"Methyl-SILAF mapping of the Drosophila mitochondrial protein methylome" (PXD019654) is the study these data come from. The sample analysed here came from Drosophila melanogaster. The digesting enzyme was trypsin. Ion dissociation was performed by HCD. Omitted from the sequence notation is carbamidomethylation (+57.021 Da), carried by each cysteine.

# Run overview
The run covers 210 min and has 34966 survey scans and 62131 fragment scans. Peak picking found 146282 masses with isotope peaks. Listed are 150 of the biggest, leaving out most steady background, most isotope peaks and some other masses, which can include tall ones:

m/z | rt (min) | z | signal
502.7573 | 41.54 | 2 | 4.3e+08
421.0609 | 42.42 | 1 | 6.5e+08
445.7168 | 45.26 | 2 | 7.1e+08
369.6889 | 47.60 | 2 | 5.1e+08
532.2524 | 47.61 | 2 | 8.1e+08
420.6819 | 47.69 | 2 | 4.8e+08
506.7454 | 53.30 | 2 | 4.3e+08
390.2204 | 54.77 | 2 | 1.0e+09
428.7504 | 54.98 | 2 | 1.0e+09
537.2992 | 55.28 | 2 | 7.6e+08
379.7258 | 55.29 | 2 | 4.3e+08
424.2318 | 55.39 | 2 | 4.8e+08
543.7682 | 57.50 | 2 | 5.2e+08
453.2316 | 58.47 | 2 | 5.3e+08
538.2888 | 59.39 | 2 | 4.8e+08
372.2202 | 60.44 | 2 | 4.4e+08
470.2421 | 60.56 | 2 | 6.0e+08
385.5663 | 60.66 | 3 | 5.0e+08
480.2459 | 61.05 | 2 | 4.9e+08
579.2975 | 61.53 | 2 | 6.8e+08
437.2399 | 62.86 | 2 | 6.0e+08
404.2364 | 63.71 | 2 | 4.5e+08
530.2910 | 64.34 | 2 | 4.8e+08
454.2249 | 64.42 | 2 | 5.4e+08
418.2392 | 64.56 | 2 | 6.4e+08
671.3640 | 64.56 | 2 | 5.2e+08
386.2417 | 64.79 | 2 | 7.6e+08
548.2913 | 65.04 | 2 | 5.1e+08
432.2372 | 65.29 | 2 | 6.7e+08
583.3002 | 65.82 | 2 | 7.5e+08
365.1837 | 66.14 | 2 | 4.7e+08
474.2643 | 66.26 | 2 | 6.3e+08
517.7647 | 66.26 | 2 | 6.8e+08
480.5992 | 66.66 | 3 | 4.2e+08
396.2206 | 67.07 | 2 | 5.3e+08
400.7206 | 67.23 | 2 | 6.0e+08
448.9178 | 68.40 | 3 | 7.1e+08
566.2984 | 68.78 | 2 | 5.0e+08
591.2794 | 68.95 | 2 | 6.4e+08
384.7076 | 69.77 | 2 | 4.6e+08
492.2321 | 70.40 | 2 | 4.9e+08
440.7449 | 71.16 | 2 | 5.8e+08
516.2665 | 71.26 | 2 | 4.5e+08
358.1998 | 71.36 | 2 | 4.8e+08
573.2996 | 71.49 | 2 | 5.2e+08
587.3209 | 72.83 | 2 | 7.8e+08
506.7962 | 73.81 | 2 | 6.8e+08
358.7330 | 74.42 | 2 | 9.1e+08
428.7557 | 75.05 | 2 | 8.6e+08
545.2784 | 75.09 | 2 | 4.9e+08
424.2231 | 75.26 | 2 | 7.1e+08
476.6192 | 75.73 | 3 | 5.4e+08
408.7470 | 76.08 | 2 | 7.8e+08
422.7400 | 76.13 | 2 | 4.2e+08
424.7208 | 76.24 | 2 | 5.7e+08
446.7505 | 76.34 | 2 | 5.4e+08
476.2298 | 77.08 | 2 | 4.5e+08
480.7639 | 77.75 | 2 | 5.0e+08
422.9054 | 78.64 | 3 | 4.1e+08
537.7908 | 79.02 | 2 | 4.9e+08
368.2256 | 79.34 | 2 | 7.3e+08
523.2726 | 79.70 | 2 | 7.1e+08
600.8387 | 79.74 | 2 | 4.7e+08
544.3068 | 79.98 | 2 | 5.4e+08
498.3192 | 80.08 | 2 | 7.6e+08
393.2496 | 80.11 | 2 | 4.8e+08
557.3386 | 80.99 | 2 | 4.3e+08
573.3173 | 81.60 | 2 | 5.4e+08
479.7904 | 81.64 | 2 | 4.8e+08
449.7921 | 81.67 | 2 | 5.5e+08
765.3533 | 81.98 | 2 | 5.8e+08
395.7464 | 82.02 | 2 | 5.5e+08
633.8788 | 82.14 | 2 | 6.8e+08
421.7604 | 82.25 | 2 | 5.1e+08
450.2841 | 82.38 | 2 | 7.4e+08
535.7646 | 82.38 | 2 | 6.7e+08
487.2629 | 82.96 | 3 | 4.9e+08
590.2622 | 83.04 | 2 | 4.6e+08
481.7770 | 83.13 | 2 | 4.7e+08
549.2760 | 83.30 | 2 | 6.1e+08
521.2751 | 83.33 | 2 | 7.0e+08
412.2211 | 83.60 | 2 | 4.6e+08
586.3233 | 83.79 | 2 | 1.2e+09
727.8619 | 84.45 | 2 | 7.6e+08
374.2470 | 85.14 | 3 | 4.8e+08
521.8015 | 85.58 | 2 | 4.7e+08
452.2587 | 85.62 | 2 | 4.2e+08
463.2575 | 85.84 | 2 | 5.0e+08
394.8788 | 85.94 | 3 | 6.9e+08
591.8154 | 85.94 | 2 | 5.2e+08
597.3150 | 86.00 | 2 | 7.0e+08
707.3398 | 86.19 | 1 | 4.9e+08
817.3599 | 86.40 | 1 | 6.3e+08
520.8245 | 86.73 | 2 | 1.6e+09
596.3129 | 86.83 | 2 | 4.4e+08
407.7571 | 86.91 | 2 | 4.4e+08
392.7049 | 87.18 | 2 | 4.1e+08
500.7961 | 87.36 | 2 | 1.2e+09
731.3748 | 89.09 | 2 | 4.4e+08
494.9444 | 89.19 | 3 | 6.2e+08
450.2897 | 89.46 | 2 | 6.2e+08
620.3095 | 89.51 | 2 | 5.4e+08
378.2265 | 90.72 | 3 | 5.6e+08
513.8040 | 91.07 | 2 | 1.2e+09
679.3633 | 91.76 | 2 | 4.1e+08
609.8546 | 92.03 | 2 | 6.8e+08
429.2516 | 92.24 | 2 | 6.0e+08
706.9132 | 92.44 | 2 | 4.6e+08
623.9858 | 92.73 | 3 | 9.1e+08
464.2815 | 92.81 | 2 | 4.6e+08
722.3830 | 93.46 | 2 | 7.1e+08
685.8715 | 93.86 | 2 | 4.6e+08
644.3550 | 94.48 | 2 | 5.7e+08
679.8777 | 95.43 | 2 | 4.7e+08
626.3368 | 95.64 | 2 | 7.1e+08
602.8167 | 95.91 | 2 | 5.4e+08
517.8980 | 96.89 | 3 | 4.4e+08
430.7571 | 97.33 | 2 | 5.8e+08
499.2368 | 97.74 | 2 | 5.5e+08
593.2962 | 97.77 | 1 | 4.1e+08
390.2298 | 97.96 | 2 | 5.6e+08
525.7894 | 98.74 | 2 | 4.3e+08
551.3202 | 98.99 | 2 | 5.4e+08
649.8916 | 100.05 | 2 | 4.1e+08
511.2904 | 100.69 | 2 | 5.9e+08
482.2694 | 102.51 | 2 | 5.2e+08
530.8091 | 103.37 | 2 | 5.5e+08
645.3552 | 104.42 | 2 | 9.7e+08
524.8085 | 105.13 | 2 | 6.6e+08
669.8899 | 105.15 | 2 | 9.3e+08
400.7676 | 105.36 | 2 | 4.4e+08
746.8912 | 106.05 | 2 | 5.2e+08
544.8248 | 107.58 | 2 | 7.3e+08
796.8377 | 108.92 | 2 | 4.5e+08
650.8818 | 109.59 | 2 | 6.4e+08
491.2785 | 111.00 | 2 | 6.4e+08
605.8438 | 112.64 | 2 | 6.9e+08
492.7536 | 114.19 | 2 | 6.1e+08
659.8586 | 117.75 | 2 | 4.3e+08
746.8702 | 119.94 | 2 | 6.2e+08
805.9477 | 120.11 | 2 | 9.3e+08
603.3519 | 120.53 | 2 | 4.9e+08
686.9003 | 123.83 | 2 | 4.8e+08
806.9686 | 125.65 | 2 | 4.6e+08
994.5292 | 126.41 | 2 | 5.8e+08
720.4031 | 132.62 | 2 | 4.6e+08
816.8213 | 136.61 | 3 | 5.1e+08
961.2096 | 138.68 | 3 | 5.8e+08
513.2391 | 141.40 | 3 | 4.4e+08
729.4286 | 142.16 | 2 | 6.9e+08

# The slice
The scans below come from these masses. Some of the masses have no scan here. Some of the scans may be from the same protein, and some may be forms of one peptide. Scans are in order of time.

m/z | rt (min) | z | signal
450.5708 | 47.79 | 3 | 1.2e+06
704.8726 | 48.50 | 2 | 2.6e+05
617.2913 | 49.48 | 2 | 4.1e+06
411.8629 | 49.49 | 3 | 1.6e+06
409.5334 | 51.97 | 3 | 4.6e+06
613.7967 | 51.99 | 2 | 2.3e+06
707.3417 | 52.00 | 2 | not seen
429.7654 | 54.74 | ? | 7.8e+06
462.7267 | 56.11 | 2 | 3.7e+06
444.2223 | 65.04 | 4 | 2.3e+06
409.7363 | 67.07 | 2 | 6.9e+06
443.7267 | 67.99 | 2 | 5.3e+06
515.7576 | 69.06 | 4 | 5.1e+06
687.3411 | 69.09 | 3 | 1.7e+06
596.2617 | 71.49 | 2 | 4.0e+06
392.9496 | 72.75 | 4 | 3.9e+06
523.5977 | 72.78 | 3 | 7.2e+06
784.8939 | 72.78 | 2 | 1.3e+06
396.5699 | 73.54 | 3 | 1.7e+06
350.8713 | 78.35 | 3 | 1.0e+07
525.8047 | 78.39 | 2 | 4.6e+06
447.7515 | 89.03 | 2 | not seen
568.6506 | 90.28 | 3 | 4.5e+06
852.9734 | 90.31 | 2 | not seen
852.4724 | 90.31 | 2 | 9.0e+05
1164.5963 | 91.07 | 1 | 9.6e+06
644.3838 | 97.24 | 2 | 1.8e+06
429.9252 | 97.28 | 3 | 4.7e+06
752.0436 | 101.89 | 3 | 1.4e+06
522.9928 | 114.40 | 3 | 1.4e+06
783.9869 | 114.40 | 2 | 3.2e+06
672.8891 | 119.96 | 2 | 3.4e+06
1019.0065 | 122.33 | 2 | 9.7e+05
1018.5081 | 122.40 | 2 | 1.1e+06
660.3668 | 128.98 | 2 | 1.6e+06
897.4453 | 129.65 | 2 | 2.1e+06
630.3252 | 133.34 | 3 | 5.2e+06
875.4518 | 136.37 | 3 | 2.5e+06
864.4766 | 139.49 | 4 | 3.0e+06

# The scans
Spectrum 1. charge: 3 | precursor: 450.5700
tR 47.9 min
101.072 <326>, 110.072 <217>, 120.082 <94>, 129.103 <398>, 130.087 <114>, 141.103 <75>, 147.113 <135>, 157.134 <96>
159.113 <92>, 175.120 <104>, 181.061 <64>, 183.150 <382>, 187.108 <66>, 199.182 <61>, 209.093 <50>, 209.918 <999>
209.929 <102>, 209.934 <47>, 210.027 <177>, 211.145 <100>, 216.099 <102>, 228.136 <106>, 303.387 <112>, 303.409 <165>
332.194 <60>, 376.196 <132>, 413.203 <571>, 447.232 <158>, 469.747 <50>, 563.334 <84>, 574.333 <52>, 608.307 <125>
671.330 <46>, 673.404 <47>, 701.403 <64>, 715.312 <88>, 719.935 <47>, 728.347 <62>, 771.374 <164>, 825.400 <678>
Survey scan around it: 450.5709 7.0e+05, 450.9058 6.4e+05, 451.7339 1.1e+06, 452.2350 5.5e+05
Explained peaks: 175.120 (y1); 376.196 (y4); 447.232 (y5); 671.330 (y7); 728.347 (y8); 825.400 (y9); 413.203 (y9^2); 469.747 (y10^2); 187.108 (b2); 159.113 (a2); 216.099 (internal AGS); 101.072 (immonium Q); 110.072 (immonium H)
What it could be:
  VSQPIPGSHAGSGR (0.99)
Source protein: GH06117p (pst, Q8IQ80)

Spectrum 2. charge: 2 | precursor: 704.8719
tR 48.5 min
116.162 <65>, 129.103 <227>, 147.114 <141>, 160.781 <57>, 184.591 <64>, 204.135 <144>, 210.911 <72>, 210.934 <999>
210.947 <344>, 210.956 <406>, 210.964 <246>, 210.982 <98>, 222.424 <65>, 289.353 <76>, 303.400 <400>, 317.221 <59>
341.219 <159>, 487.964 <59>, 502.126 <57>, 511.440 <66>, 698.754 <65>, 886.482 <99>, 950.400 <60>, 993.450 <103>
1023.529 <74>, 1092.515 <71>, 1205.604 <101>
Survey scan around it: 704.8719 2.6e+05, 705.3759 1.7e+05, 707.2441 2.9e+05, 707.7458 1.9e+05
Explained peaks: 147.114 (y1); 204.135 (y2); 317.221 (y3); 886.482 (y9); 1023.529 (y10); 993.450 (b10); 1092.515 (b11); 1205.604 (b12); 129.103 (y1-18)
What it could be:
  ASVQHNQGGNVLGK (0.90)
Source protein: GH06117p (pst, Q8IQ80)

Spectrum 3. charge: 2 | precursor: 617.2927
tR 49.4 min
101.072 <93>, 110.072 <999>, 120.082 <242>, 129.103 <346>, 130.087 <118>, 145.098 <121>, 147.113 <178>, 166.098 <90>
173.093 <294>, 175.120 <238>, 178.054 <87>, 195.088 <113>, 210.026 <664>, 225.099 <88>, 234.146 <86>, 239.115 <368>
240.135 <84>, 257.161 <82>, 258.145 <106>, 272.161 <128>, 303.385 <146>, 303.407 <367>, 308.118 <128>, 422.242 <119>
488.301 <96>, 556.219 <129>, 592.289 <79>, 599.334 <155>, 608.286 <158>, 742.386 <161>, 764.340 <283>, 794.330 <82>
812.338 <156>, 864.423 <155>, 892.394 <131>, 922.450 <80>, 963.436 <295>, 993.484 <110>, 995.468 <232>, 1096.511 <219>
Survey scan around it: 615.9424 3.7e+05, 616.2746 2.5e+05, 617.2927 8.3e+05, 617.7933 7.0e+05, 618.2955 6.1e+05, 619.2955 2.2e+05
Explained peaks: 147.113 (y1); 422.242 (y3); 864.423 (y7); 995.468 (y8); 1096.511 (y9); 239.115 (b2); 556.219 (b5); 812.338 (b7); 129.103 (y1-18); 130.087 (y1-17); 257.161 (y2-18); 258.145 (y2-17); 794.330 (b7-18); 608.286 (parent-18^2); 101.072 (immonium Q); 110.072 (immonium H); 120.082 (immonium F)
What it could be:
  HTMGEQQFQK (0.99)
Source protein: Aminopeptidase (Dmel\CG31198, Q8IN25)

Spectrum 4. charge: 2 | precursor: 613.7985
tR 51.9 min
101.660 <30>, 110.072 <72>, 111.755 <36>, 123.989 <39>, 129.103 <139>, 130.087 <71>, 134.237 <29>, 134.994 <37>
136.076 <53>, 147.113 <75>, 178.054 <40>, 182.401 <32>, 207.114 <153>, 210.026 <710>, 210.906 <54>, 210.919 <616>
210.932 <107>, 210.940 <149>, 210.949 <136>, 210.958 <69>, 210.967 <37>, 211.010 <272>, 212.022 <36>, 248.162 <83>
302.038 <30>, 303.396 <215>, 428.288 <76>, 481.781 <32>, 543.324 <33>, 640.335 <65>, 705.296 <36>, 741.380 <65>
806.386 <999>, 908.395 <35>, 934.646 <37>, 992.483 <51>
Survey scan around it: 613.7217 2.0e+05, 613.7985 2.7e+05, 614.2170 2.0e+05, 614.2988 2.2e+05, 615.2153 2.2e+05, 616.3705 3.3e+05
Explained peaks: 147.113 (y1); 248.162 (y2); 640.335 (y6); 741.380 (y7); 992.483 (y10); 908.395 (b9); 129.103 (y1-18); 130.087 (y1-17); 207.114 (a2); 110.072 (immonium H); 136.076 (immonium Y)
What it could be:
  SFGGHTAYSATK (0.99)
Source protein: RH08058p (CG7322, Q8SYA6)

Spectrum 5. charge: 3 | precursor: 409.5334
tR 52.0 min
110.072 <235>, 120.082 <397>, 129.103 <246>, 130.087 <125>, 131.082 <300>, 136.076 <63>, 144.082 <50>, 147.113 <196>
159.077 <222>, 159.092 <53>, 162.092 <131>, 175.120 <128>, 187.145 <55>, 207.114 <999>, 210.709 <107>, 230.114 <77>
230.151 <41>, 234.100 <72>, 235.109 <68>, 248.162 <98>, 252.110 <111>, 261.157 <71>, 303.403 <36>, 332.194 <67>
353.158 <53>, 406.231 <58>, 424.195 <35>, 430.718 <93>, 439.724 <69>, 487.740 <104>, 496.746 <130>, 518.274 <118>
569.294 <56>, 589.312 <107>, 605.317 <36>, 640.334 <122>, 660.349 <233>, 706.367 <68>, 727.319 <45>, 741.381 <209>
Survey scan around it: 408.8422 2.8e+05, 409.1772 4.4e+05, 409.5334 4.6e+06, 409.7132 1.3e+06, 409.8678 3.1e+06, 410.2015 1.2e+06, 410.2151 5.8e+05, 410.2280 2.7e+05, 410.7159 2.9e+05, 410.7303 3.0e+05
Same neutral mass as scan 4, in a different charge state and at about the same time. Shared peaks include that scan's y1, y2, y6 and y7.
Explained peaks: 147.113 (y1); 248.162 (y2); 406.231 (y4); 569.294 (y5); 640.334 (y6); 741.381 (y7); 439.724 (y8^2); 496.746 (y10^2); 235.109 (b2); 129.103 (y1-18); 130.087 (y1-17); 230.151 (y2-18); 430.718 (y8-18^2); 487.740 (y10-18^2); 207.114 (a2); 131.082 (internal SA-28); 159.077 (internal SA); 252.110 (internal GGH); 353.158 (internal GGHT); 110.072 (immonium H); 120.082 (immonium F); 136.076 (immonium Y)
What it could be:
  SFGGHTAYSATK (0.99)
Source protein: RH08058p (CG7322, Q8SYA6)

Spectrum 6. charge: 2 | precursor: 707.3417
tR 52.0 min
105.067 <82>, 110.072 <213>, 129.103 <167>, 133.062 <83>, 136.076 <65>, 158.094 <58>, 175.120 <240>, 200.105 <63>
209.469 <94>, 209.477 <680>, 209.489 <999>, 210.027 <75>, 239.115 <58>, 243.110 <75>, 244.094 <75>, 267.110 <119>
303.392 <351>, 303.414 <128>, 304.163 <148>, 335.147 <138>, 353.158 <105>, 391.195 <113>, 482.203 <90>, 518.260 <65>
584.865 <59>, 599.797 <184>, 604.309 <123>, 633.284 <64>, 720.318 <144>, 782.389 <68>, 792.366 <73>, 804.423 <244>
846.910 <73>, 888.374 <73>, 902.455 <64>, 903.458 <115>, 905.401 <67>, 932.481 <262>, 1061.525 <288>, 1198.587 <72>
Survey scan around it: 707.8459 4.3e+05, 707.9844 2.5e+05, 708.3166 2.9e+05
Explained peaks: 175.120 (y1); 391.195 (y3); 604.309 (y5); 804.423 (y7); 932.481 (y8); 1061.525 (y9); 1198.587 (y10); 599.797 (y10^2); 353.158 (b3); 482.203 (b4); 158.094 (y1-17); 335.147 (b3-18); 792.366 (b7-18); 110.072 (immonium H)
What it could be:
  SQHEQSINVTDR (0.99)
Source protein: GH06117p (pst, Q8IQ80)

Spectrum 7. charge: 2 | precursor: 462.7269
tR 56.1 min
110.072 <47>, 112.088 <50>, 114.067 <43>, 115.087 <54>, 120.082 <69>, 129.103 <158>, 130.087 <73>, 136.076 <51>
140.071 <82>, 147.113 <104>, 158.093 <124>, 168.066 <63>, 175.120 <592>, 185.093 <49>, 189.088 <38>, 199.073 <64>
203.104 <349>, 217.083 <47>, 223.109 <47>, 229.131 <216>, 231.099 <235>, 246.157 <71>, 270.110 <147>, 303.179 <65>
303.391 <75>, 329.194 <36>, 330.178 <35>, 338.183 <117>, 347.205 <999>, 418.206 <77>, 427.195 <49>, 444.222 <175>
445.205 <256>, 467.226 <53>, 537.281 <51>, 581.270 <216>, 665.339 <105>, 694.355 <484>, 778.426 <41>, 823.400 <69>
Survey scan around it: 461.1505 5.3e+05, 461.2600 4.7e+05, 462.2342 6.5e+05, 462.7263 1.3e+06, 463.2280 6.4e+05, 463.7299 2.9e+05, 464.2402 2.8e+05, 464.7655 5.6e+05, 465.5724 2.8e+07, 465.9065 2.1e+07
Explained peaks: 175.120 (y1); 338.183 (y2); 467.226 (y3); 581.270 (y4); 694.355 (y5); 823.400 (y6); 231.099 (b2); 158.093 (y1-17); 203.104 (a2); 112.088 (immonium R-17); 136.076 (immonium Y)
What it could be:
  TELNEYR (0.99)
Source protein: Aminopeptidase (Dmel\CG31198, Q8IN25)

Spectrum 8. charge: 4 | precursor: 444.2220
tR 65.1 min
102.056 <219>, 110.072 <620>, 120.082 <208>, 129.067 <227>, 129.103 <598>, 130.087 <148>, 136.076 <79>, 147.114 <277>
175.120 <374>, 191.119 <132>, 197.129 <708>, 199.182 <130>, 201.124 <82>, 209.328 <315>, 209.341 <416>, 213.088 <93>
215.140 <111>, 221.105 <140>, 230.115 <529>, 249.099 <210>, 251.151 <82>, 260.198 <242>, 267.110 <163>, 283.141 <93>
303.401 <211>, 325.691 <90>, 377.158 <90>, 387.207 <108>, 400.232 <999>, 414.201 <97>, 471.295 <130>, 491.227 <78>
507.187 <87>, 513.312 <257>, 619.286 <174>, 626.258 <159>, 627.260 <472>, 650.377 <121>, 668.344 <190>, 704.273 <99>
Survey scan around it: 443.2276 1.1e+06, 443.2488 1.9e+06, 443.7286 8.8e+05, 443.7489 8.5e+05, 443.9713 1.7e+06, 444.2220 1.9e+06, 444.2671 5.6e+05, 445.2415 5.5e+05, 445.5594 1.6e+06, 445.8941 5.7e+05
Explained peaks: 175.120 (y1); 400.232 (y3); 513.312 (y4); 650.377 (y5); 325.691 (y5^2); 491.227 (b4-18); 619.286 (b5-18); 102.056 (a1); 215.140 (a2); 110.072 (immonium H)
What it could be:
  EIEHQVEEEHLPQR isolated at M+1 (0.90)
Source protein: Transmembrane protein 126 (Tmem126, Q9VLM7)

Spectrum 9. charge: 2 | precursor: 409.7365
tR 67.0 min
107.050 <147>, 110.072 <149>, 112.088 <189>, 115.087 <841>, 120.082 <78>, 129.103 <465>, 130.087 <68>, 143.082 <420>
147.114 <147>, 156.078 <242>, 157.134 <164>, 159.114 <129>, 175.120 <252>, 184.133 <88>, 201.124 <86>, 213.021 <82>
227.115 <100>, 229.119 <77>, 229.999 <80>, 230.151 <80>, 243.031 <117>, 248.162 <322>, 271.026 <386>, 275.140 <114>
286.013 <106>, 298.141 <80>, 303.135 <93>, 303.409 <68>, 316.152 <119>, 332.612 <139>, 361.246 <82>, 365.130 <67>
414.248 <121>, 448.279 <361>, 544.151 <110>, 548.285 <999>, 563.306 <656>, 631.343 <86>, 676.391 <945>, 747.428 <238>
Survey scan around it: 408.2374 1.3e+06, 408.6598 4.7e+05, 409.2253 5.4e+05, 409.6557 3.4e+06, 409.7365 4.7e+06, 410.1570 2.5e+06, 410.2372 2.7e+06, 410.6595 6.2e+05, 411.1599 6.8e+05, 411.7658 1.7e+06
Explained peaks: 147.114 (y1); 248.162 (y2); 361.246 (y3); 448.279 (y4); 563.306 (y5); 676.391 (y6); 747.428 (y7); 143.082 (b2); 129.103 (y1-18); 130.087 (y1-17); 230.151 (y2-18); 115.087 (a2); 201.124 (internal SL); 229.119 (internal LD); 298.141 (internal LDS-18); 316.152 (internal LDS)
What it could be:
  AALDSLTK (0.99)
Source protein: RH08058p (CG7322, Q8SYA6)

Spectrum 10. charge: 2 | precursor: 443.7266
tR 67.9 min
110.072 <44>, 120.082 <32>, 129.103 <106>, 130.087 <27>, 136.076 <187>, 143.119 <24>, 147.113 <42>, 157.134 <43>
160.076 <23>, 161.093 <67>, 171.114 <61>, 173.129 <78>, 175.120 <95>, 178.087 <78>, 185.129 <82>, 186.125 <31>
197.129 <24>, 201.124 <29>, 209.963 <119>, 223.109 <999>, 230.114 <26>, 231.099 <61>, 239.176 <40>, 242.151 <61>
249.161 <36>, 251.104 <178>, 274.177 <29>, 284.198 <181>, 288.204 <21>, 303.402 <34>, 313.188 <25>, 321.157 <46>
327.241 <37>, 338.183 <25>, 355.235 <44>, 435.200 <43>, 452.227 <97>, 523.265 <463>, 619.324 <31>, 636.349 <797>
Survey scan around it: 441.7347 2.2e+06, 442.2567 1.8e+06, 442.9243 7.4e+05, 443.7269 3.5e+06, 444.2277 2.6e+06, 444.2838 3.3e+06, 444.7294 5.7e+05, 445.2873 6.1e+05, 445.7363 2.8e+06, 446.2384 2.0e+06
Explained peaks: 175.120 (y1); 338.183 (y2); 452.227 (y3); 523.265 (y4); 636.349 (y5); 251.104 (b2); 321.157 (y2-17); 435.200 (y3-17); 619.324 (y5-17); 223.109 (a2); 157.134 (internal LA-28); 185.129 (internal LA); 136.076 (immonium Y)
What it could be:
  SYLANYR (0.99)
Source protein: Aminopeptidase (Dmel\CG31198, Q8IN25)

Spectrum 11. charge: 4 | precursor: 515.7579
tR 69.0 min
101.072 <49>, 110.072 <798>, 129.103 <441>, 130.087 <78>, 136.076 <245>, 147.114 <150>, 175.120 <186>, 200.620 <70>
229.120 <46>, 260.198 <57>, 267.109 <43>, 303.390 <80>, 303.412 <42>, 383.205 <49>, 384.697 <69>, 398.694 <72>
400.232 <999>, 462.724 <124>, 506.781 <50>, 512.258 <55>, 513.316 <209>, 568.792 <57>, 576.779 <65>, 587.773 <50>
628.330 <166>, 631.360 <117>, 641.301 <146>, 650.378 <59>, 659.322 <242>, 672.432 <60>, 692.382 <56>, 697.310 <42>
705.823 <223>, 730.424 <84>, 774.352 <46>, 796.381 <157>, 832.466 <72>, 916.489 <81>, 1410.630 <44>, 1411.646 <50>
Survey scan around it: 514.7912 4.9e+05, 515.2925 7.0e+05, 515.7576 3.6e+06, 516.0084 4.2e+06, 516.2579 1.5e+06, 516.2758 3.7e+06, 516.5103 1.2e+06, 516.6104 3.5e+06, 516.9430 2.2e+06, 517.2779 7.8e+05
Explained peaks: 175.120 (y1); 400.232 (y3); 200.620 (y3^2); 513.316 (y4); 650.378 (y5); 568.792 (y9^2); 659.322 (b5); 796.381 (b6); 398.694 (b6^2); 462.724 (b7^2); 512.258 (b8^2); 576.779 (b9^2); 641.301 (b10^2); 1410.630 (b11); 705.823 (b11^2); 774.352 (b12^2); 383.205 (y3-17); 697.310 (b11-17^2); 229.120 (internal VE); 267.109 (internal EH); 101.072 (immonium Q); 110.072 (immonium H); 1411.646 (b11 iso1)
What it could be:
  MREIEHQVEEEHLPQR (0.99)
Source protein: Transmembrane protein 126 (Tmem126, Q9VLM7)

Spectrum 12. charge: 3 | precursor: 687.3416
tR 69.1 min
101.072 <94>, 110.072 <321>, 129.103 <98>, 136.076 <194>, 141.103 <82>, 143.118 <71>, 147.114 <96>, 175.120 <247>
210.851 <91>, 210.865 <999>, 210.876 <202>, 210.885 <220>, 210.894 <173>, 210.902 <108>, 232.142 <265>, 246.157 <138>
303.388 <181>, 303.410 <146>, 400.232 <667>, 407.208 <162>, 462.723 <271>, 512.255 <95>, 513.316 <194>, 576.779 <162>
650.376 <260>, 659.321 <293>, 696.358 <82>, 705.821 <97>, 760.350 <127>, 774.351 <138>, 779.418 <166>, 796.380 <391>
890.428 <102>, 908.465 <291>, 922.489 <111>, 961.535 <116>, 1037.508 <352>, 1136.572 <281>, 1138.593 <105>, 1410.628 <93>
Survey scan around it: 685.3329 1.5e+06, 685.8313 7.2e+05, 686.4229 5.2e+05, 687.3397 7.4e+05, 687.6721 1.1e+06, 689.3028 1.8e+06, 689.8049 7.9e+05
The same neutral mass as scan 11, at another charge and at about the same time. Shared peaks include scan 11's b9^2, b11, b11^2, b12^2, y1, y3, y4 and y5.
Explained peaks: 175.120 (y1); 400.232 (y3); 513.316 (y4); 650.376 (y5); 779.418 (y6); 908.465 (y7); 1037.508 (y8); 1136.572 (y9); 659.321 (b5); 796.380 (b6); 462.723 (b7^2); 512.255 (b8^2); 576.779 (b9^2); 1410.628 (b11); 705.821 (b11^2); 774.351 (b12^2); 101.072 (immonium Q); 110.072 (immonium H)
What it could be:
  MREIEHQVEEEHLPQR (0.99)
Source protein: Transmembrane protein 126 (Tmem126, Q9VLM7)

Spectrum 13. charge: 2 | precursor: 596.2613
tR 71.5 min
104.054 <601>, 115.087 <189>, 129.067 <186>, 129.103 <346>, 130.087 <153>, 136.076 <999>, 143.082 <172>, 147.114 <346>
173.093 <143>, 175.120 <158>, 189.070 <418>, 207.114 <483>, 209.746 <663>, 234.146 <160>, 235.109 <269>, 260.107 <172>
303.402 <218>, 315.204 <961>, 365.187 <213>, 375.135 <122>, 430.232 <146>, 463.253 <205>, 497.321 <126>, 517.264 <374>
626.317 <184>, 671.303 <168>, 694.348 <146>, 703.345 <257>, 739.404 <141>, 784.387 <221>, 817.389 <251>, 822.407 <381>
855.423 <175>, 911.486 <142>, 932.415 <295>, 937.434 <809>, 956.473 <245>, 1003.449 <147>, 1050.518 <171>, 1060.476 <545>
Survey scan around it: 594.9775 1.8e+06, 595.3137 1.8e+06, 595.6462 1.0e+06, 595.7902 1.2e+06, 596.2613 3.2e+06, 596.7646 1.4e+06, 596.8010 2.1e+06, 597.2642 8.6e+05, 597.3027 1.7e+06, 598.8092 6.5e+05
Explained peaks: 147.114 (y1); 315.204 (y3); 430.232 (y4); 517.264 (y5); 703.345 (y6); 817.389 (y7); 932.415 (y8); 1003.449 (y9); 1060.476 (y10); 189.070 (b2); 260.107 (b3); 375.135 (b4); 129.103 (y1-18); 130.087 (y1-17); 104.054 (immonium M)
What it could be:
  MGADNWSDPAK (0.99)
Source protein: RH08058p (CG7322, Q8SYA6)
Apparently also in the isolation window: AAIDGAETVSMK (2+, m/z 596.80): 143.082 (b2); 365.187 (y3); 694.348 (y6); 822.407 (y8); 937.434 (y9); 1050.518 (y10)

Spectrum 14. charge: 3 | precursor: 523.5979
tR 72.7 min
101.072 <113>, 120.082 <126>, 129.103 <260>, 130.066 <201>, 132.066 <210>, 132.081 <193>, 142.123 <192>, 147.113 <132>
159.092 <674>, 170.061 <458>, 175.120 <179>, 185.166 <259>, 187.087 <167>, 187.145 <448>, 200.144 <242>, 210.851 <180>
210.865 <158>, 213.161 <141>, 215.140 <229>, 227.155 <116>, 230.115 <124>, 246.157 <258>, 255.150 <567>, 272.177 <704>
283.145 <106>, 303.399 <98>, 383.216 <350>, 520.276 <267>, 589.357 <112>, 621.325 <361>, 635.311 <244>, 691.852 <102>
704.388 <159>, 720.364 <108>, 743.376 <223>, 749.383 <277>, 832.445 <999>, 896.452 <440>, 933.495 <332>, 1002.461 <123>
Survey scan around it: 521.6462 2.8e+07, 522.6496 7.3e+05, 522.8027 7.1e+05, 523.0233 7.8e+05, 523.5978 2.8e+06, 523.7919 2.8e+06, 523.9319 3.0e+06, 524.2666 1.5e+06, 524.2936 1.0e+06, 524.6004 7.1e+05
Explained peaks: 175.120 (y1); 246.157 (y2); 383.216 (y3); 520.276 (y4); 621.325 (y5); 749.383 (y6); 896.452 (y7); 635.311 (y11^2); 691.852 (y12^2); 272.177 (a2); 101.072 (immonium Q); 120.082 (immonium F); 159.092 (immonium W)
What it could be:
  WLGSTQFQTHHAR (0.99)
Source protein: Aminopeptidase (Dmel\CG31198, Q8IN25)
Apparently also in the isolation window: LTGADVELTK (2+, m/z 523.79): 147.113 (y1); 215.140 (b2); 589.357 (y5); 704.388 (y6); 832.445 (y8); 933.495 (y9)

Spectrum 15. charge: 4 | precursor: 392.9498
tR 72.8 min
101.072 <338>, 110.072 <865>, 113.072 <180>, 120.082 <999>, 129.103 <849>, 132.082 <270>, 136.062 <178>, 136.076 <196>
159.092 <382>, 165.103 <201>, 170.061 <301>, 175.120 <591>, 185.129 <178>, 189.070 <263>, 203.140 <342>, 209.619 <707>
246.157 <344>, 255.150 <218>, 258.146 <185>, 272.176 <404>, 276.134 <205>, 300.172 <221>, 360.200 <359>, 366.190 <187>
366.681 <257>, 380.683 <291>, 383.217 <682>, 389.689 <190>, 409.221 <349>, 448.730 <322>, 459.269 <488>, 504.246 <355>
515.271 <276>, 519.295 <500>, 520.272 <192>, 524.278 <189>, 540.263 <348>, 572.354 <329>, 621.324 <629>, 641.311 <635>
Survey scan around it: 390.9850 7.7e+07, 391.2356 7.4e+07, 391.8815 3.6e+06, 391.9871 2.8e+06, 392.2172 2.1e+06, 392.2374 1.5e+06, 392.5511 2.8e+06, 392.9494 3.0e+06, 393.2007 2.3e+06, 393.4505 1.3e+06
The same neutral mass as scan 14, at another charge and at about the same time. Recurring here: that scan's y1, y2, y3, y4 and y5.
Explained peaks: 175.120 (y1); 246.157 (y2); 383.217 (y3); 520.272 (y4); 621.324 (y5); 448.730 (y7^2); 300.172 (b2); 366.190 (y3-17); 366.681 (y6-17^2); 504.246 (y8-17^2); 272.176 (a2); 258.146 (internal LGS); 276.134 (internal QF); 101.072 (immonium Q); 110.072 (immonium H); 120.082 (immonium F); 159.092 (immonium W)
What it could be:
  WLGSTQFQTHHAR (0.99)
Source protein: Aminopeptidase (Dmel\CG31198, Q8IN25)

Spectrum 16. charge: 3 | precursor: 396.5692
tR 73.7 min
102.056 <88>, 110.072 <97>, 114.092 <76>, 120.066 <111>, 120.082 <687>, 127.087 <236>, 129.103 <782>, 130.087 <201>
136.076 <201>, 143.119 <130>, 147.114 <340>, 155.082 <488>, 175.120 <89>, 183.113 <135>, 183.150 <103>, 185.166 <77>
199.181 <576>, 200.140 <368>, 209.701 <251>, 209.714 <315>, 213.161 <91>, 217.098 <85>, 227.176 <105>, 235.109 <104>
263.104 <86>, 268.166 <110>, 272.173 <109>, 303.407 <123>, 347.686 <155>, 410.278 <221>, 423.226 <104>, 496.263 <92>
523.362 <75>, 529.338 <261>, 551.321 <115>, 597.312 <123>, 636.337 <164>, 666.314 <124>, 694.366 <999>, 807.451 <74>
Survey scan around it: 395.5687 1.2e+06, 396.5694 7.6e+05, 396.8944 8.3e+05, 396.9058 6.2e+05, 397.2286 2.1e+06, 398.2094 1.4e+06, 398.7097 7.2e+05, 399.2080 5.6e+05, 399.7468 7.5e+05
Explained peaks: 175.120 (y1); 272.173 (y2); 496.263 (y4); 597.312 (y5); 694.366 (y6); 347.686 (y6^2); 807.451 (y7); 227.176 (b2); 199.181 (a2); 268.166 (internal IGP); 110.072 (immonium H)
What it could be:
  LIGPLPTSHPR (0.99)
Source protein: GH06117p (pst, Q8IQ80)

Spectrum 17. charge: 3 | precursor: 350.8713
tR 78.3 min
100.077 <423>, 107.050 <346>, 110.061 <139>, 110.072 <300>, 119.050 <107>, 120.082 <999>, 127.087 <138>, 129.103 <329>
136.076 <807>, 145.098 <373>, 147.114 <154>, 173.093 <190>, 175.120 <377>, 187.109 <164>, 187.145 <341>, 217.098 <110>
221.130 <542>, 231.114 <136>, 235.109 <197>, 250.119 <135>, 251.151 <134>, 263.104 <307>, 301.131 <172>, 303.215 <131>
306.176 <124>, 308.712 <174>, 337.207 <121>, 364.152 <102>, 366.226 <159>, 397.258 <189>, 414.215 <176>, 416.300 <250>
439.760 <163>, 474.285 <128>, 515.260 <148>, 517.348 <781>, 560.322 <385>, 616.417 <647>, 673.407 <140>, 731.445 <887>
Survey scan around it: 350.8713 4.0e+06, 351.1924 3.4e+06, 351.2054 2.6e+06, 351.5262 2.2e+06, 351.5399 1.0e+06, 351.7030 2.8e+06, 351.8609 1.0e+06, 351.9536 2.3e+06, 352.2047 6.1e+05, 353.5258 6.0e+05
Explained peaks: 175.120 (y1); 303.215 (y2); 416.300 (y3); 517.348 (y4); 616.417 (y5); 308.712 (y5^2); 731.445 (y6); 366.226 (y6^2); 439.760 (y7^2); 173.093 (b2); 145.098 (a2); 235.109 (internal FD-28); 263.104 (internal FD); 364.152 (internal TFD); 120.082 (immonium F)
What it could be:
  ATFDVTLKR (0.99)
Source protein: Aminopeptidase (Dmel\CG31198, Q8IN25)

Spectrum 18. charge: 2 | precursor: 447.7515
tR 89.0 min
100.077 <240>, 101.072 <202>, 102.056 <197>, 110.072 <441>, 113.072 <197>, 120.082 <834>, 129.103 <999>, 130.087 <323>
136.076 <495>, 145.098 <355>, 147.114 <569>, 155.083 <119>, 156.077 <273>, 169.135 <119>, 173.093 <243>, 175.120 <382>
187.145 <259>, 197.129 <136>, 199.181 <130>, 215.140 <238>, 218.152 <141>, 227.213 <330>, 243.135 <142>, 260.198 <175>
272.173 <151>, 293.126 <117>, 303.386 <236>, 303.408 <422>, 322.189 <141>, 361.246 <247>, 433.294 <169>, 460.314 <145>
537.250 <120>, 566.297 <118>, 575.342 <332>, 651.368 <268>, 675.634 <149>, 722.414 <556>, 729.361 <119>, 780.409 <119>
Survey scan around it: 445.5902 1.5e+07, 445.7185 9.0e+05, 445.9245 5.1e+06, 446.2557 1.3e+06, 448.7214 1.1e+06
Against scan 17, this peptide measures about 156.10 Da lighter. Recurring here: that scan's b2. Shifted by that mass: scan 17's y2 to 147.114 (y1 here), y3 to 260.198 (y2 here), y4 to 361.246 (y3 here), y5 to 460.314 (y4 here), y6 to 575.342 (y5 here).
Explained peaks: 147.114 (y1); 260.198 (y2); 361.246 (y3); 460.314 (y4); 575.342 (y5); 722.414 (y6); 173.093 (b2); 129.103 (y1-18); 130.087 (y1-17); 155.083 (b2-18); 145.098 (a2); 120.082 (immonium F)
What it could be:
  ATFDVTLK (0.99)
Source protein: Aminopeptidase (Dmel\CG31198, Q8IN25)

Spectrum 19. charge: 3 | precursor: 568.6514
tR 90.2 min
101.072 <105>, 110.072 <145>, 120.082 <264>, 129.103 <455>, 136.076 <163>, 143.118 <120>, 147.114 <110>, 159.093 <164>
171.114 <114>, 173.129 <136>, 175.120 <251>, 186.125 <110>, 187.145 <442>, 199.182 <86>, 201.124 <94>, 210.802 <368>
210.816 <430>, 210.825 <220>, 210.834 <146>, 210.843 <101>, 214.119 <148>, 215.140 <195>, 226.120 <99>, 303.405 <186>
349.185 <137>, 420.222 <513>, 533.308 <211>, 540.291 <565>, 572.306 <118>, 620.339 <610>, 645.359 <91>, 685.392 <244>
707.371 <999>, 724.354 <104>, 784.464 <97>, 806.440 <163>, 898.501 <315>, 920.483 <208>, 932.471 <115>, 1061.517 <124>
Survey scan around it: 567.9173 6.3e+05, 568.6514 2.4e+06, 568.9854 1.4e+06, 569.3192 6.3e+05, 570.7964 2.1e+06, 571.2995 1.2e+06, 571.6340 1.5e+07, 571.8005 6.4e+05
Explained peaks: 175.120 (y1); 349.185 (y3); 420.222 (y4); 533.308 (y5); 620.339 (y6); 707.371 (y7); 806.440 (y8); 920.483 (y9); 572.306 (b6); 685.392 (b7); 784.464 (b8); 898.501 (b9); 173.129 (internal SI-28); 186.125 (internal VN-28); 201.124 (internal SI); 214.119 (internal VN)
What it could be:
  LKDGASIVNVSSIASSR (0.99)
Source protein: RH08058p (CG7322, Q8SYA6)

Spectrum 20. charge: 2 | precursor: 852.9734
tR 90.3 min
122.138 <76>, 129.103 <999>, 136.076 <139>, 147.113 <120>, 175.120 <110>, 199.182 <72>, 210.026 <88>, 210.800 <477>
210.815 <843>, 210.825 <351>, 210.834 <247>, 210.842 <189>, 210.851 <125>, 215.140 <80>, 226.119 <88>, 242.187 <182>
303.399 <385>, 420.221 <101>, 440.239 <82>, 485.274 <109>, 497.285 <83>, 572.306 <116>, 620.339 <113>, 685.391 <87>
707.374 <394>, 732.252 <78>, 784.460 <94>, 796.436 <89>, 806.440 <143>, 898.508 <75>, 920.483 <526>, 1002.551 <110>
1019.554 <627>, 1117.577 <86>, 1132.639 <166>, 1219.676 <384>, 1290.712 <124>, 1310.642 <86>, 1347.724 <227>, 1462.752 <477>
Explained peaks: 175.120 (y1); 420.221 (y4); 620.339 (y6); 707.374 (y7); 806.440 (y8); 920.483 (y9); 1019.554 (y10); 1132.639 (y11); 1219.676 (y12); 1290.712 (y13); 1347.724 (y14); 1462.752 (y15); 242.187 (b2); 485.274 (b5); 572.306 (b6); 685.391 (b7); 784.460 (b8); 898.508 (b9)
What it could be:
  LKDGASIVNVSSIASSR isolated at M+1 (0.99)
Source protein: RH08058p (CG7322, Q8SYA6)

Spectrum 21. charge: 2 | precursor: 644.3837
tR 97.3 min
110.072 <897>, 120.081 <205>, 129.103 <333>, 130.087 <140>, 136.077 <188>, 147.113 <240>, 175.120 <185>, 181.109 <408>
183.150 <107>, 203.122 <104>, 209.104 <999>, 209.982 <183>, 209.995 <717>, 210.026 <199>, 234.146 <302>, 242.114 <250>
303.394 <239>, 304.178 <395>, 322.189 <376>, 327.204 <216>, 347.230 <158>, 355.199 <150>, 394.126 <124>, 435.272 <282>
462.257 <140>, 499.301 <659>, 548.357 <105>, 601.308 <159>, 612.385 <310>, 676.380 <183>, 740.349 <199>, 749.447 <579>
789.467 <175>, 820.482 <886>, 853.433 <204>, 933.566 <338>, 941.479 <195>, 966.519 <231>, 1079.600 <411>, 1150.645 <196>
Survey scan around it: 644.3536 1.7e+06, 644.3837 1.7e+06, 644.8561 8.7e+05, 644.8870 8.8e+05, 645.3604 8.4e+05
Explained peaks: 175.120 (y1); 499.301 (y4); 612.385 (y5); 749.447 (y6); 820.482 (y7); 933.566 (y8); 242.114 (b3); 355.199 (b4); 676.380 (b7); 789.467 (b8); 327.204 (a4); 110.072 (immonium H)
What it could be:
  SGPLLAHIPLNR (0.99)
Source protein: RH08058p (CG7322, Q8SYA6)
Apparently also in the isolation window: HALIIYDDLSK (2+, m/z 644.36): 147.113 (y1); 209.104 (b2); 234.146 (y2); 322.189 (b3); 347.230 (y3); 435.272 (b4); 462.257 (y4); 548.357 (b5); 740.349 (y6); 853.433 (y7); 941.479 (b8); 966.519 (y8); 1079.600 (y9); 1150.645 (y10)

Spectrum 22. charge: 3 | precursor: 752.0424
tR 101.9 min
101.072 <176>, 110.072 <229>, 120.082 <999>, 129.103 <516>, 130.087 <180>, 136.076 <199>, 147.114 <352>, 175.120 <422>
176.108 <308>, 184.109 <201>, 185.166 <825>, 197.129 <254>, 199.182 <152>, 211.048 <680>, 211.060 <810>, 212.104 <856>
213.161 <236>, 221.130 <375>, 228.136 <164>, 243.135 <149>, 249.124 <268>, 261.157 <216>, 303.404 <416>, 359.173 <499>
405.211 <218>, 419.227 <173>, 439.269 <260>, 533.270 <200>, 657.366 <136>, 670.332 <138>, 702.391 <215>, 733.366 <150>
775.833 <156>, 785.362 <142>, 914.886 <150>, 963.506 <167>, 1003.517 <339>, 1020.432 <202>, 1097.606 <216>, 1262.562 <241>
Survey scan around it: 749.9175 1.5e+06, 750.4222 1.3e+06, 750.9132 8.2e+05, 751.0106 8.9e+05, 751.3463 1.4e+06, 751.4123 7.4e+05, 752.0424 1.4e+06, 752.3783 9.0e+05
Explained peaks: 147.114 (y1); 702.391 (y7); 963.506 (y9); 249.124 (b2); 129.103 (y1-18); 130.087 (y1-17); 221.130 (a2); 101.072 (immonium Q); 120.082 (immonium F)
What it could be:
  FTTNQQLTDLENFNKANGAK (0.60)
  anything else (0.40)
Source protein: Aminopeptidase (Dmel\CG31198, Q8IN25), if the peptide is right

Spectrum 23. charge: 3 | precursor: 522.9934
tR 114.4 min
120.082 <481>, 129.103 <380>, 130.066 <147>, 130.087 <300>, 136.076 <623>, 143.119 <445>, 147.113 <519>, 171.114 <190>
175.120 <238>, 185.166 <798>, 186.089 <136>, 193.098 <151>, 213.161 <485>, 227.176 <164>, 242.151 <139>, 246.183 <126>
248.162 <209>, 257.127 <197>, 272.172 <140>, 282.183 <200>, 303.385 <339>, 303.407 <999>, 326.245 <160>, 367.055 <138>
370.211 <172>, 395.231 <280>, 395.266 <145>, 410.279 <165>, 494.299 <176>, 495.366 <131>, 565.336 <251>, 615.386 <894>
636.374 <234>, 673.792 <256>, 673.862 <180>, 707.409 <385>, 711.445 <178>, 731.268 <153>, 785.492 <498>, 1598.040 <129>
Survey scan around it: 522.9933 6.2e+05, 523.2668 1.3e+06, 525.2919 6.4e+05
Explained peaks: 147.113 (y1); 246.183 (y2); 615.386 (y6); 785.492 (y8); 213.161 (b2); 326.245 (b3); 711.445 (b8); 129.103 (y1-18); 130.087 (y1-17); 185.166 (a2); 186.089 (internal GAG); 242.151 (internal AGI); 257.127 (internal GQA); 370.211 (internal IGQA)
What it could be:
  VILVTGAGAGIGQALVK (0.90)
Source protein: RH08058p (CG7322, Q8SYA6)

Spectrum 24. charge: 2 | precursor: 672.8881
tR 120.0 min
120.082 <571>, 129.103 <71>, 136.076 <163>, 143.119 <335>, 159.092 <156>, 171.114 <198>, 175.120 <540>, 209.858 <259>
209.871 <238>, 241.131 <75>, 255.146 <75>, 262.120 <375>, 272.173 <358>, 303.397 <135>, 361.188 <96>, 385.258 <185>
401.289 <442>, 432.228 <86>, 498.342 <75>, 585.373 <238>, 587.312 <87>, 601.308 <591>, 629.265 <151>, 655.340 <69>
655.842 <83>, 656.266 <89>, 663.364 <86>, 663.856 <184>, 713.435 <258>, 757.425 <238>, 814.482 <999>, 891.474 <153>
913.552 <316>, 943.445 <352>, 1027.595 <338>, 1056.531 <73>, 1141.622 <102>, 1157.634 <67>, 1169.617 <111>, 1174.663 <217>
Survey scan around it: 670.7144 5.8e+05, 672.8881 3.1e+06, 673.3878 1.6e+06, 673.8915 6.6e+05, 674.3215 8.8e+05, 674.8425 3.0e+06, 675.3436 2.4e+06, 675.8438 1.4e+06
Explained peaks: 175.120 (y1); 272.173 (y2); 385.258 (y3); 498.342 (y4); 585.373 (y5); 713.435 (y6); 814.482 (y7); 913.552 (y8); 1027.595 (y9); 1174.663 (y10); 171.114 (b2); 432.228 (b4); 255.146 (y2-17); 1157.634 (y10-17); 143.119 (a2); 262.120 (internal FN); 361.188 (internal VFN); 120.082 (immonium F)
What it could be:
  AVFNVTQSLLPR (0.99)
Source protein: RH08058p (CG7322, Q8SYA6)

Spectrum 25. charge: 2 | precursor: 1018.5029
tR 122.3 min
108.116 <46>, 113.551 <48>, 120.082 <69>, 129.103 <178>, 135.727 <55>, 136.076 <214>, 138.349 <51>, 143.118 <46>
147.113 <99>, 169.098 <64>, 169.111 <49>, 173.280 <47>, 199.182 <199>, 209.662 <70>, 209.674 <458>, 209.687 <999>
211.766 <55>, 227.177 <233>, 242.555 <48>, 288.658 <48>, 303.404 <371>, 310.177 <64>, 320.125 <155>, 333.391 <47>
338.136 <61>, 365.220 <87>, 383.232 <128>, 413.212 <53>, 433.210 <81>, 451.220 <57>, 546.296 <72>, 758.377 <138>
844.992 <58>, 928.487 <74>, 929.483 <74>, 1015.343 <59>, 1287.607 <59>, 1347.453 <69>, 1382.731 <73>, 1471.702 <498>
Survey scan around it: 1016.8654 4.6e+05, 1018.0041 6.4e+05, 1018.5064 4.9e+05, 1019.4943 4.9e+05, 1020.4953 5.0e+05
Explained peaks: 147.113 (y1); 310.177 (y2); 758.377 (y6); 928.487 (y8); 1287.607 (y11); 1471.702 (y13); 227.177 (b2); 129.103 (y1-18); 383.232 (b4-18); 546.296 (b5-18); 199.182 (a2); 320.125 (internal SSY-18); 338.136 (internal SSY); 451.220 (internal ISSY); 120.082 (immonium F); 136.076 (immonium Y); 929.483 (y8 iso1)
What it could be:
  LISSYPSTEEGIFSDVYK isolated at M+1 (0.90)
Source protein: Aminopeptidase (Dmel\CG31198, Q8IN25)

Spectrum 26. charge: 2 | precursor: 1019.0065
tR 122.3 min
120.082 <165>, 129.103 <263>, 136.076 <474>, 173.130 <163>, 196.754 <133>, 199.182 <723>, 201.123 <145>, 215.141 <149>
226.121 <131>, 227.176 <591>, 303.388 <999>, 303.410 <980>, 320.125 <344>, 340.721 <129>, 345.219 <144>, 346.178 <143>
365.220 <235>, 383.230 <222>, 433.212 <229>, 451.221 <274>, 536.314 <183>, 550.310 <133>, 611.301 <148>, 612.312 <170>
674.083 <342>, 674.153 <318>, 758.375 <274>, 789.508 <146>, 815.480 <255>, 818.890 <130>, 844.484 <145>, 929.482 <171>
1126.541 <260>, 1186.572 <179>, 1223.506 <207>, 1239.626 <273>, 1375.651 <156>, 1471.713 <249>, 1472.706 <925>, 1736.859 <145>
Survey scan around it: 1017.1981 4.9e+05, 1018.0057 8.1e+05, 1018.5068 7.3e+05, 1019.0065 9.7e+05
Explained peaks: 611.301 (y5); 758.375 (y6); 1186.572 (y10); 1471.713 (y13); 227.176 (b2); 129.103 (y1-18); 383.230 (b4-18); 199.182 (a2); 451.221 (internal ISSY); 120.082 (immonium F); 136.076 (immonium Y); 1472.706 (y13 iso1)
What it could be:
  LISSYPSTEEGIFSDVYK isolated at M+2 (0.90)
Source protein: Aminopeptidase (Dmel\CG31198, Q8IN25)

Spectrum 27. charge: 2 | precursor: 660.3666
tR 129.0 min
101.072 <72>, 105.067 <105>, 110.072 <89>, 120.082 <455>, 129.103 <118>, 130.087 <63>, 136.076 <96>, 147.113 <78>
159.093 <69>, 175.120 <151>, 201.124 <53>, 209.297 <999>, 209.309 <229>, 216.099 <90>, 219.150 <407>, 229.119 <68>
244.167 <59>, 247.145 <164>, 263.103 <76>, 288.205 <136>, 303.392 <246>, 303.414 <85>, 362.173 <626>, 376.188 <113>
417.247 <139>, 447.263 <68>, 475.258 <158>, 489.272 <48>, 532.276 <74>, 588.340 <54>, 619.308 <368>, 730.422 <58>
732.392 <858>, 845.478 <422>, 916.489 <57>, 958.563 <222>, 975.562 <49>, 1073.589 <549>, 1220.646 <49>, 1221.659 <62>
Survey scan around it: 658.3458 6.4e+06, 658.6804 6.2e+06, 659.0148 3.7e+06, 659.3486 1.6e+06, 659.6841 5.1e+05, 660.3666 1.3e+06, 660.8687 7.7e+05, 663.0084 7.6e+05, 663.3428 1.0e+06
Explained peaks: 175.120 (y1); 288.205 (y2); 417.247 (y3); 532.276 (y4); 619.308 (y5); 732.392 (y6); 845.478 (y7); 958.563 (y8); 1073.589 (y9); 247.145 (b2); 362.173 (b3); 475.258 (b4); 588.340 (b5); 219.150 (a2); 447.263 (a4); 201.124 (internal IS); 229.119 (internal DL); 263.103 (internal FD); 376.188 (internal FDL); 489.272 (internal FDLI); 120.082 (immonium F)
What it could be:
  VFDLIISDEIR (0.99)
Source protein: Aminopeptidase (Dmel\CG31198, Q8IN25)

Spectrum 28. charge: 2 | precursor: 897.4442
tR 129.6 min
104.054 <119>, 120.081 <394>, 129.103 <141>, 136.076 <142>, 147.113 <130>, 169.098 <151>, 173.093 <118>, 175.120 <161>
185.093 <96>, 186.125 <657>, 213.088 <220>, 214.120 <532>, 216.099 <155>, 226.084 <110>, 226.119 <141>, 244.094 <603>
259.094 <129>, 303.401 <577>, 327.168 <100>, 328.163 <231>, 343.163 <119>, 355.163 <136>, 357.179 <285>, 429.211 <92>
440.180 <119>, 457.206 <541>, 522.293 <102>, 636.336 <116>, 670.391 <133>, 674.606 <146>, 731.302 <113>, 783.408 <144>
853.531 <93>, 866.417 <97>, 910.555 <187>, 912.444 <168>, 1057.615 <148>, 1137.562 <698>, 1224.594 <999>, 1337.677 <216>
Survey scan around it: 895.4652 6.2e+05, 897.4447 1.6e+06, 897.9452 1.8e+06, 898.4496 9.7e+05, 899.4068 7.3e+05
Explained peaks: 147.113 (y1); 522.293 (y4); 636.336 (y5); 783.408 (y6); 912.444 (y7); 1137.562 (y9); 1224.594 (y10); 1337.677 (y11); 214.120 (b2); 328.163 (b3); 457.206 (b4); 129.103 (y1-18); 440.180 (b4-17); 186.125 (a2); 429.211 (a4); 185.093 (internal SP); 216.099 (internal NE-28); 226.084 (internal NE-18); 226.119 (internal PQ); 244.094 (internal NE); 343.163 (internal VNE); 355.163 (internal PQE); 357.179 (internal NEI); 731.302 (internal PQEFND); 120.081 (immonium F)
What it could be:
  NVNEISPQEFNDLFK (0.99)
Source protein: GH06117p (pst, Q8IQ80)

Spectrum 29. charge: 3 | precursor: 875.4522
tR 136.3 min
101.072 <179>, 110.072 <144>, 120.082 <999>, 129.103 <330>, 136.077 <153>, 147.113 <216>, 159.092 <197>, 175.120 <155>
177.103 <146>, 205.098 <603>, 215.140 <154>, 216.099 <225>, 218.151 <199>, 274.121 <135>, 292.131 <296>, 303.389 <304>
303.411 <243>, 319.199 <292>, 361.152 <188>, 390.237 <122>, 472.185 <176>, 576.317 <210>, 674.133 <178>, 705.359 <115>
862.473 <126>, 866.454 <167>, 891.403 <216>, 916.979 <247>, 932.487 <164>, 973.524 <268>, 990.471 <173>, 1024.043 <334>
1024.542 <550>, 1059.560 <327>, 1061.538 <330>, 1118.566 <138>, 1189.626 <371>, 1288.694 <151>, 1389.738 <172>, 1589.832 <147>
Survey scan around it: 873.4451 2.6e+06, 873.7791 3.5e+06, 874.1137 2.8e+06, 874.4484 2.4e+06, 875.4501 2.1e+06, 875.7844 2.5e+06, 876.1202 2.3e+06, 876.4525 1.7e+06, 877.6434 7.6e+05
Explained peaks: 147.113 (y1); 218.151 (y2); 319.199 (y3); 390.237 (y4); 576.317 (y5); 705.359 (y6); 932.487 (y8); 1061.538 (y9); 1189.626 (y10); 1288.694 (y11); 1389.738 (y12); 1589.832 (y14); 866.454 (y16^2); 916.979 (y17^2); 973.524 (y18^2); 1024.043 (y19^2); 1059.560 (y20^2); 205.098 (b2); 292.131 (b3); 129.103 (y1-18); 274.121 (b3-18); 361.152 (b4-18); 177.103 (a2); 215.140 (internal TL); 216.099 (internal SQ); 101.072 (immonium Q); 120.082 (immonium F); 159.092 (immonium W); 1024.542 (y19^2 iso1)
What it could be:
  FGSSQATLTAAEATVKENLEWATAK (0.99)
Source protein: Aminopeptidase (Dmel\CG31198, Q8IN25)

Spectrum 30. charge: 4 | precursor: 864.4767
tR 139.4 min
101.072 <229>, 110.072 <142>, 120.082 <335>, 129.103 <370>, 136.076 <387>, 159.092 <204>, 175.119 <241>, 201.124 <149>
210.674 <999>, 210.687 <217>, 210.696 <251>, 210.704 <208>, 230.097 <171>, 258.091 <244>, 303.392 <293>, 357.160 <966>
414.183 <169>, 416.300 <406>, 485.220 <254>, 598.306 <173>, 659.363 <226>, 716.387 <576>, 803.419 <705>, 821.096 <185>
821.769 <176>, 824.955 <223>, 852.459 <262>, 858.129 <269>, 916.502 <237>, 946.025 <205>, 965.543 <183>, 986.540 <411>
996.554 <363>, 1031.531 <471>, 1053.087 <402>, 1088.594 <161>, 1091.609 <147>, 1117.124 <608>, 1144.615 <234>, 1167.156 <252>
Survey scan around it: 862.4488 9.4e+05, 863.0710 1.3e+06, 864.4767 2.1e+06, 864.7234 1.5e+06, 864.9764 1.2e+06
Explained peaks: 175.119 (y1); 659.363 (y5); 716.387 (y6); 803.419 (y7); 916.502 (y8); 1031.531 (y9); 1144.615 (y10); 852.459 (b7); 965.543 (b8); 986.540 (b17^2); 1091.609 (b19^2); 101.072 (immonium Q); 110.072 (immonium H); 120.082 (immonium F); 159.092 (immonium W)
What it could be:
  KPEQLQQLVAFDPVHIQPLQLDLSGWQAVR isolated at M+1 (0.90)
Source protein: RH08058p (CG7322, Q8SYA6)

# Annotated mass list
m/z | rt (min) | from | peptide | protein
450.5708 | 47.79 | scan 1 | VSQPIPGSHAGSGR | pst
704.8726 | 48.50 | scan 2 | ASVQHNQGGNVLGK | pst
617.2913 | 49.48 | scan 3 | HTMGEQQFQK | Aminopeptidase (Q8IN25)
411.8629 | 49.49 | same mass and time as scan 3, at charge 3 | HTMGEQQFQK | Aminopeptidase (Q8IN25)
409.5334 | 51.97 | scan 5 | SFGGHTAYSATK | RH08058p (Q8SYA6)
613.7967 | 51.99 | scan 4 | SFGGHTAYSATK | RH08058p (Q8SYA6)
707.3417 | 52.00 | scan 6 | SQHEQSINVTDR | pst
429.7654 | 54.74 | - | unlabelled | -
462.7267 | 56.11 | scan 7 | TELNEYR | Aminopeptidase (Q8IN25)
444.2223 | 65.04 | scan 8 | EIEHQVEEEHLPQR isolated at M+1 | Tmem126
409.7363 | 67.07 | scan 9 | AALDSLTK | RH08058p (Q8SYA6)
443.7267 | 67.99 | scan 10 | SYLANYR | Aminopeptidase (Q8IN25)
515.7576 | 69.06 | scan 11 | MREIEHQVEEEHLPQR | Tmem126
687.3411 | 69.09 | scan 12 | MREIEHQVEEEHLPQR | Tmem126
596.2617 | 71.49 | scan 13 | MGADNWSDPAK | RH08058p (Q8SYA6)
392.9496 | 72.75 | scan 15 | WLGSTQFQTHHAR | Aminopeptidase (Q8IN25)
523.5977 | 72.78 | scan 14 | WLGSTQFQTHHAR | Aminopeptidase (Q8IN25)
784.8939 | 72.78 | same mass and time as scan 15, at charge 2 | WLGSTQFQTHHAR | Aminopeptidase (Q8IN25)
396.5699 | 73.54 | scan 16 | LIGPLPTSHPR | pst
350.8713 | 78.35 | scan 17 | ATFDVTLKR | Aminopeptidase (Q8IN25)
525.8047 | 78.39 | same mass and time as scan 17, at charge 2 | ATFDVTLKR | Aminopeptidase (Q8IN25)
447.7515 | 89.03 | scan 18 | ATFDVTLK | Aminopeptidase (Q8IN25)
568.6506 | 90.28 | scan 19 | LKDGASIVNVSSIASSR | RH08058p (Q8SYA6)
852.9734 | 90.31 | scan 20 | LKDGASIVNVSSIASSR isolated at M+1 | RH08058p (Q8SYA6)
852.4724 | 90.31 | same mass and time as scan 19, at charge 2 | LKDGASIVNVSSIASSR | RH08058p (Q8SYA6)
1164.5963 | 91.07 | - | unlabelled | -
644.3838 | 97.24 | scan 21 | SGPLLAHIPLNR | RH08058p (Q8SYA6)
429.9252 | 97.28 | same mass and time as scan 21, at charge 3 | SGPLLAHIPLNR | RH08058p (Q8SYA6)
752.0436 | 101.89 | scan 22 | FTTNQQLTDLENFNKANGAK (uncertain) | Aminopeptidase (Q8IN25), if the peptide is right
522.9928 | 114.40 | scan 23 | VILVTGAGAGIGQALVK | RH08058p (Q8SYA6)
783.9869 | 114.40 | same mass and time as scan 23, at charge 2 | VILVTGAGAGIGQALVK | RH08058p (Q8SYA6)
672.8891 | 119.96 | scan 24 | AVFNVTQSLLPR | RH08058p (Q8SYA6)
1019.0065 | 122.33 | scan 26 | LISSYPSTEEGIFSDVYK isolated at M+2 | Aminopeptidase (Q8IN25)
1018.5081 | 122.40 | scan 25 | LISSYPSTEEGIFSDVYK isolated at M+1 | Aminopeptidase (Q8IN25)
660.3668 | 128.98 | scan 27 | VFDLIISDEIR | Aminopeptidase (Q8IN25)
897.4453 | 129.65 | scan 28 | NVNEISPQEFNDLFK | pst
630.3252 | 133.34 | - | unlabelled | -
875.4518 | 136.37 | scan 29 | FGSSQATLTAAEATVKENLEWATAK | Aminopeptidase (Q8IN25)
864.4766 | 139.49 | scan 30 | KPEQLQQLVAFDPVHIQPLQLDLSGWQAVR isolated at M+1 | RH08058p (Q8SYA6)

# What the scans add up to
- Scans 1, 2, 6, 16 and 28: 5 peptides of GH06117p (pst, Q8IQ80). These scans cover residues 294-305, 455-469, 505-532 and 544-554 of its 707 residues.
- Scans 3, 7, 10, 14, 15, 17, 18, 25, 26, 27 and 29: 9 peptides of Aminopeptidase (Dmel\CG31198, Q8IN25). These scans cover residues 36-42, 176-188, 201-209, 221-238, 451-460, 795-805, 879-903 and 909-915 of its 940 residues. Scan 22 may belong here too.
- Scans 4, 5, 9, 13, 19, 20, 21, 23, 24 and 30: 8 peptides of RH08058p (CG7322, Q8SYA6). These scans cover residues 9-25, 40-69, 111-159 and 184-206 of its 242 residues.
- Scans 8, 11 and 12: 2 peptides of Transmembrane protein 126 (Tmem126, Q9VLM7). These scans cover residues 205-220 of its 223 residues.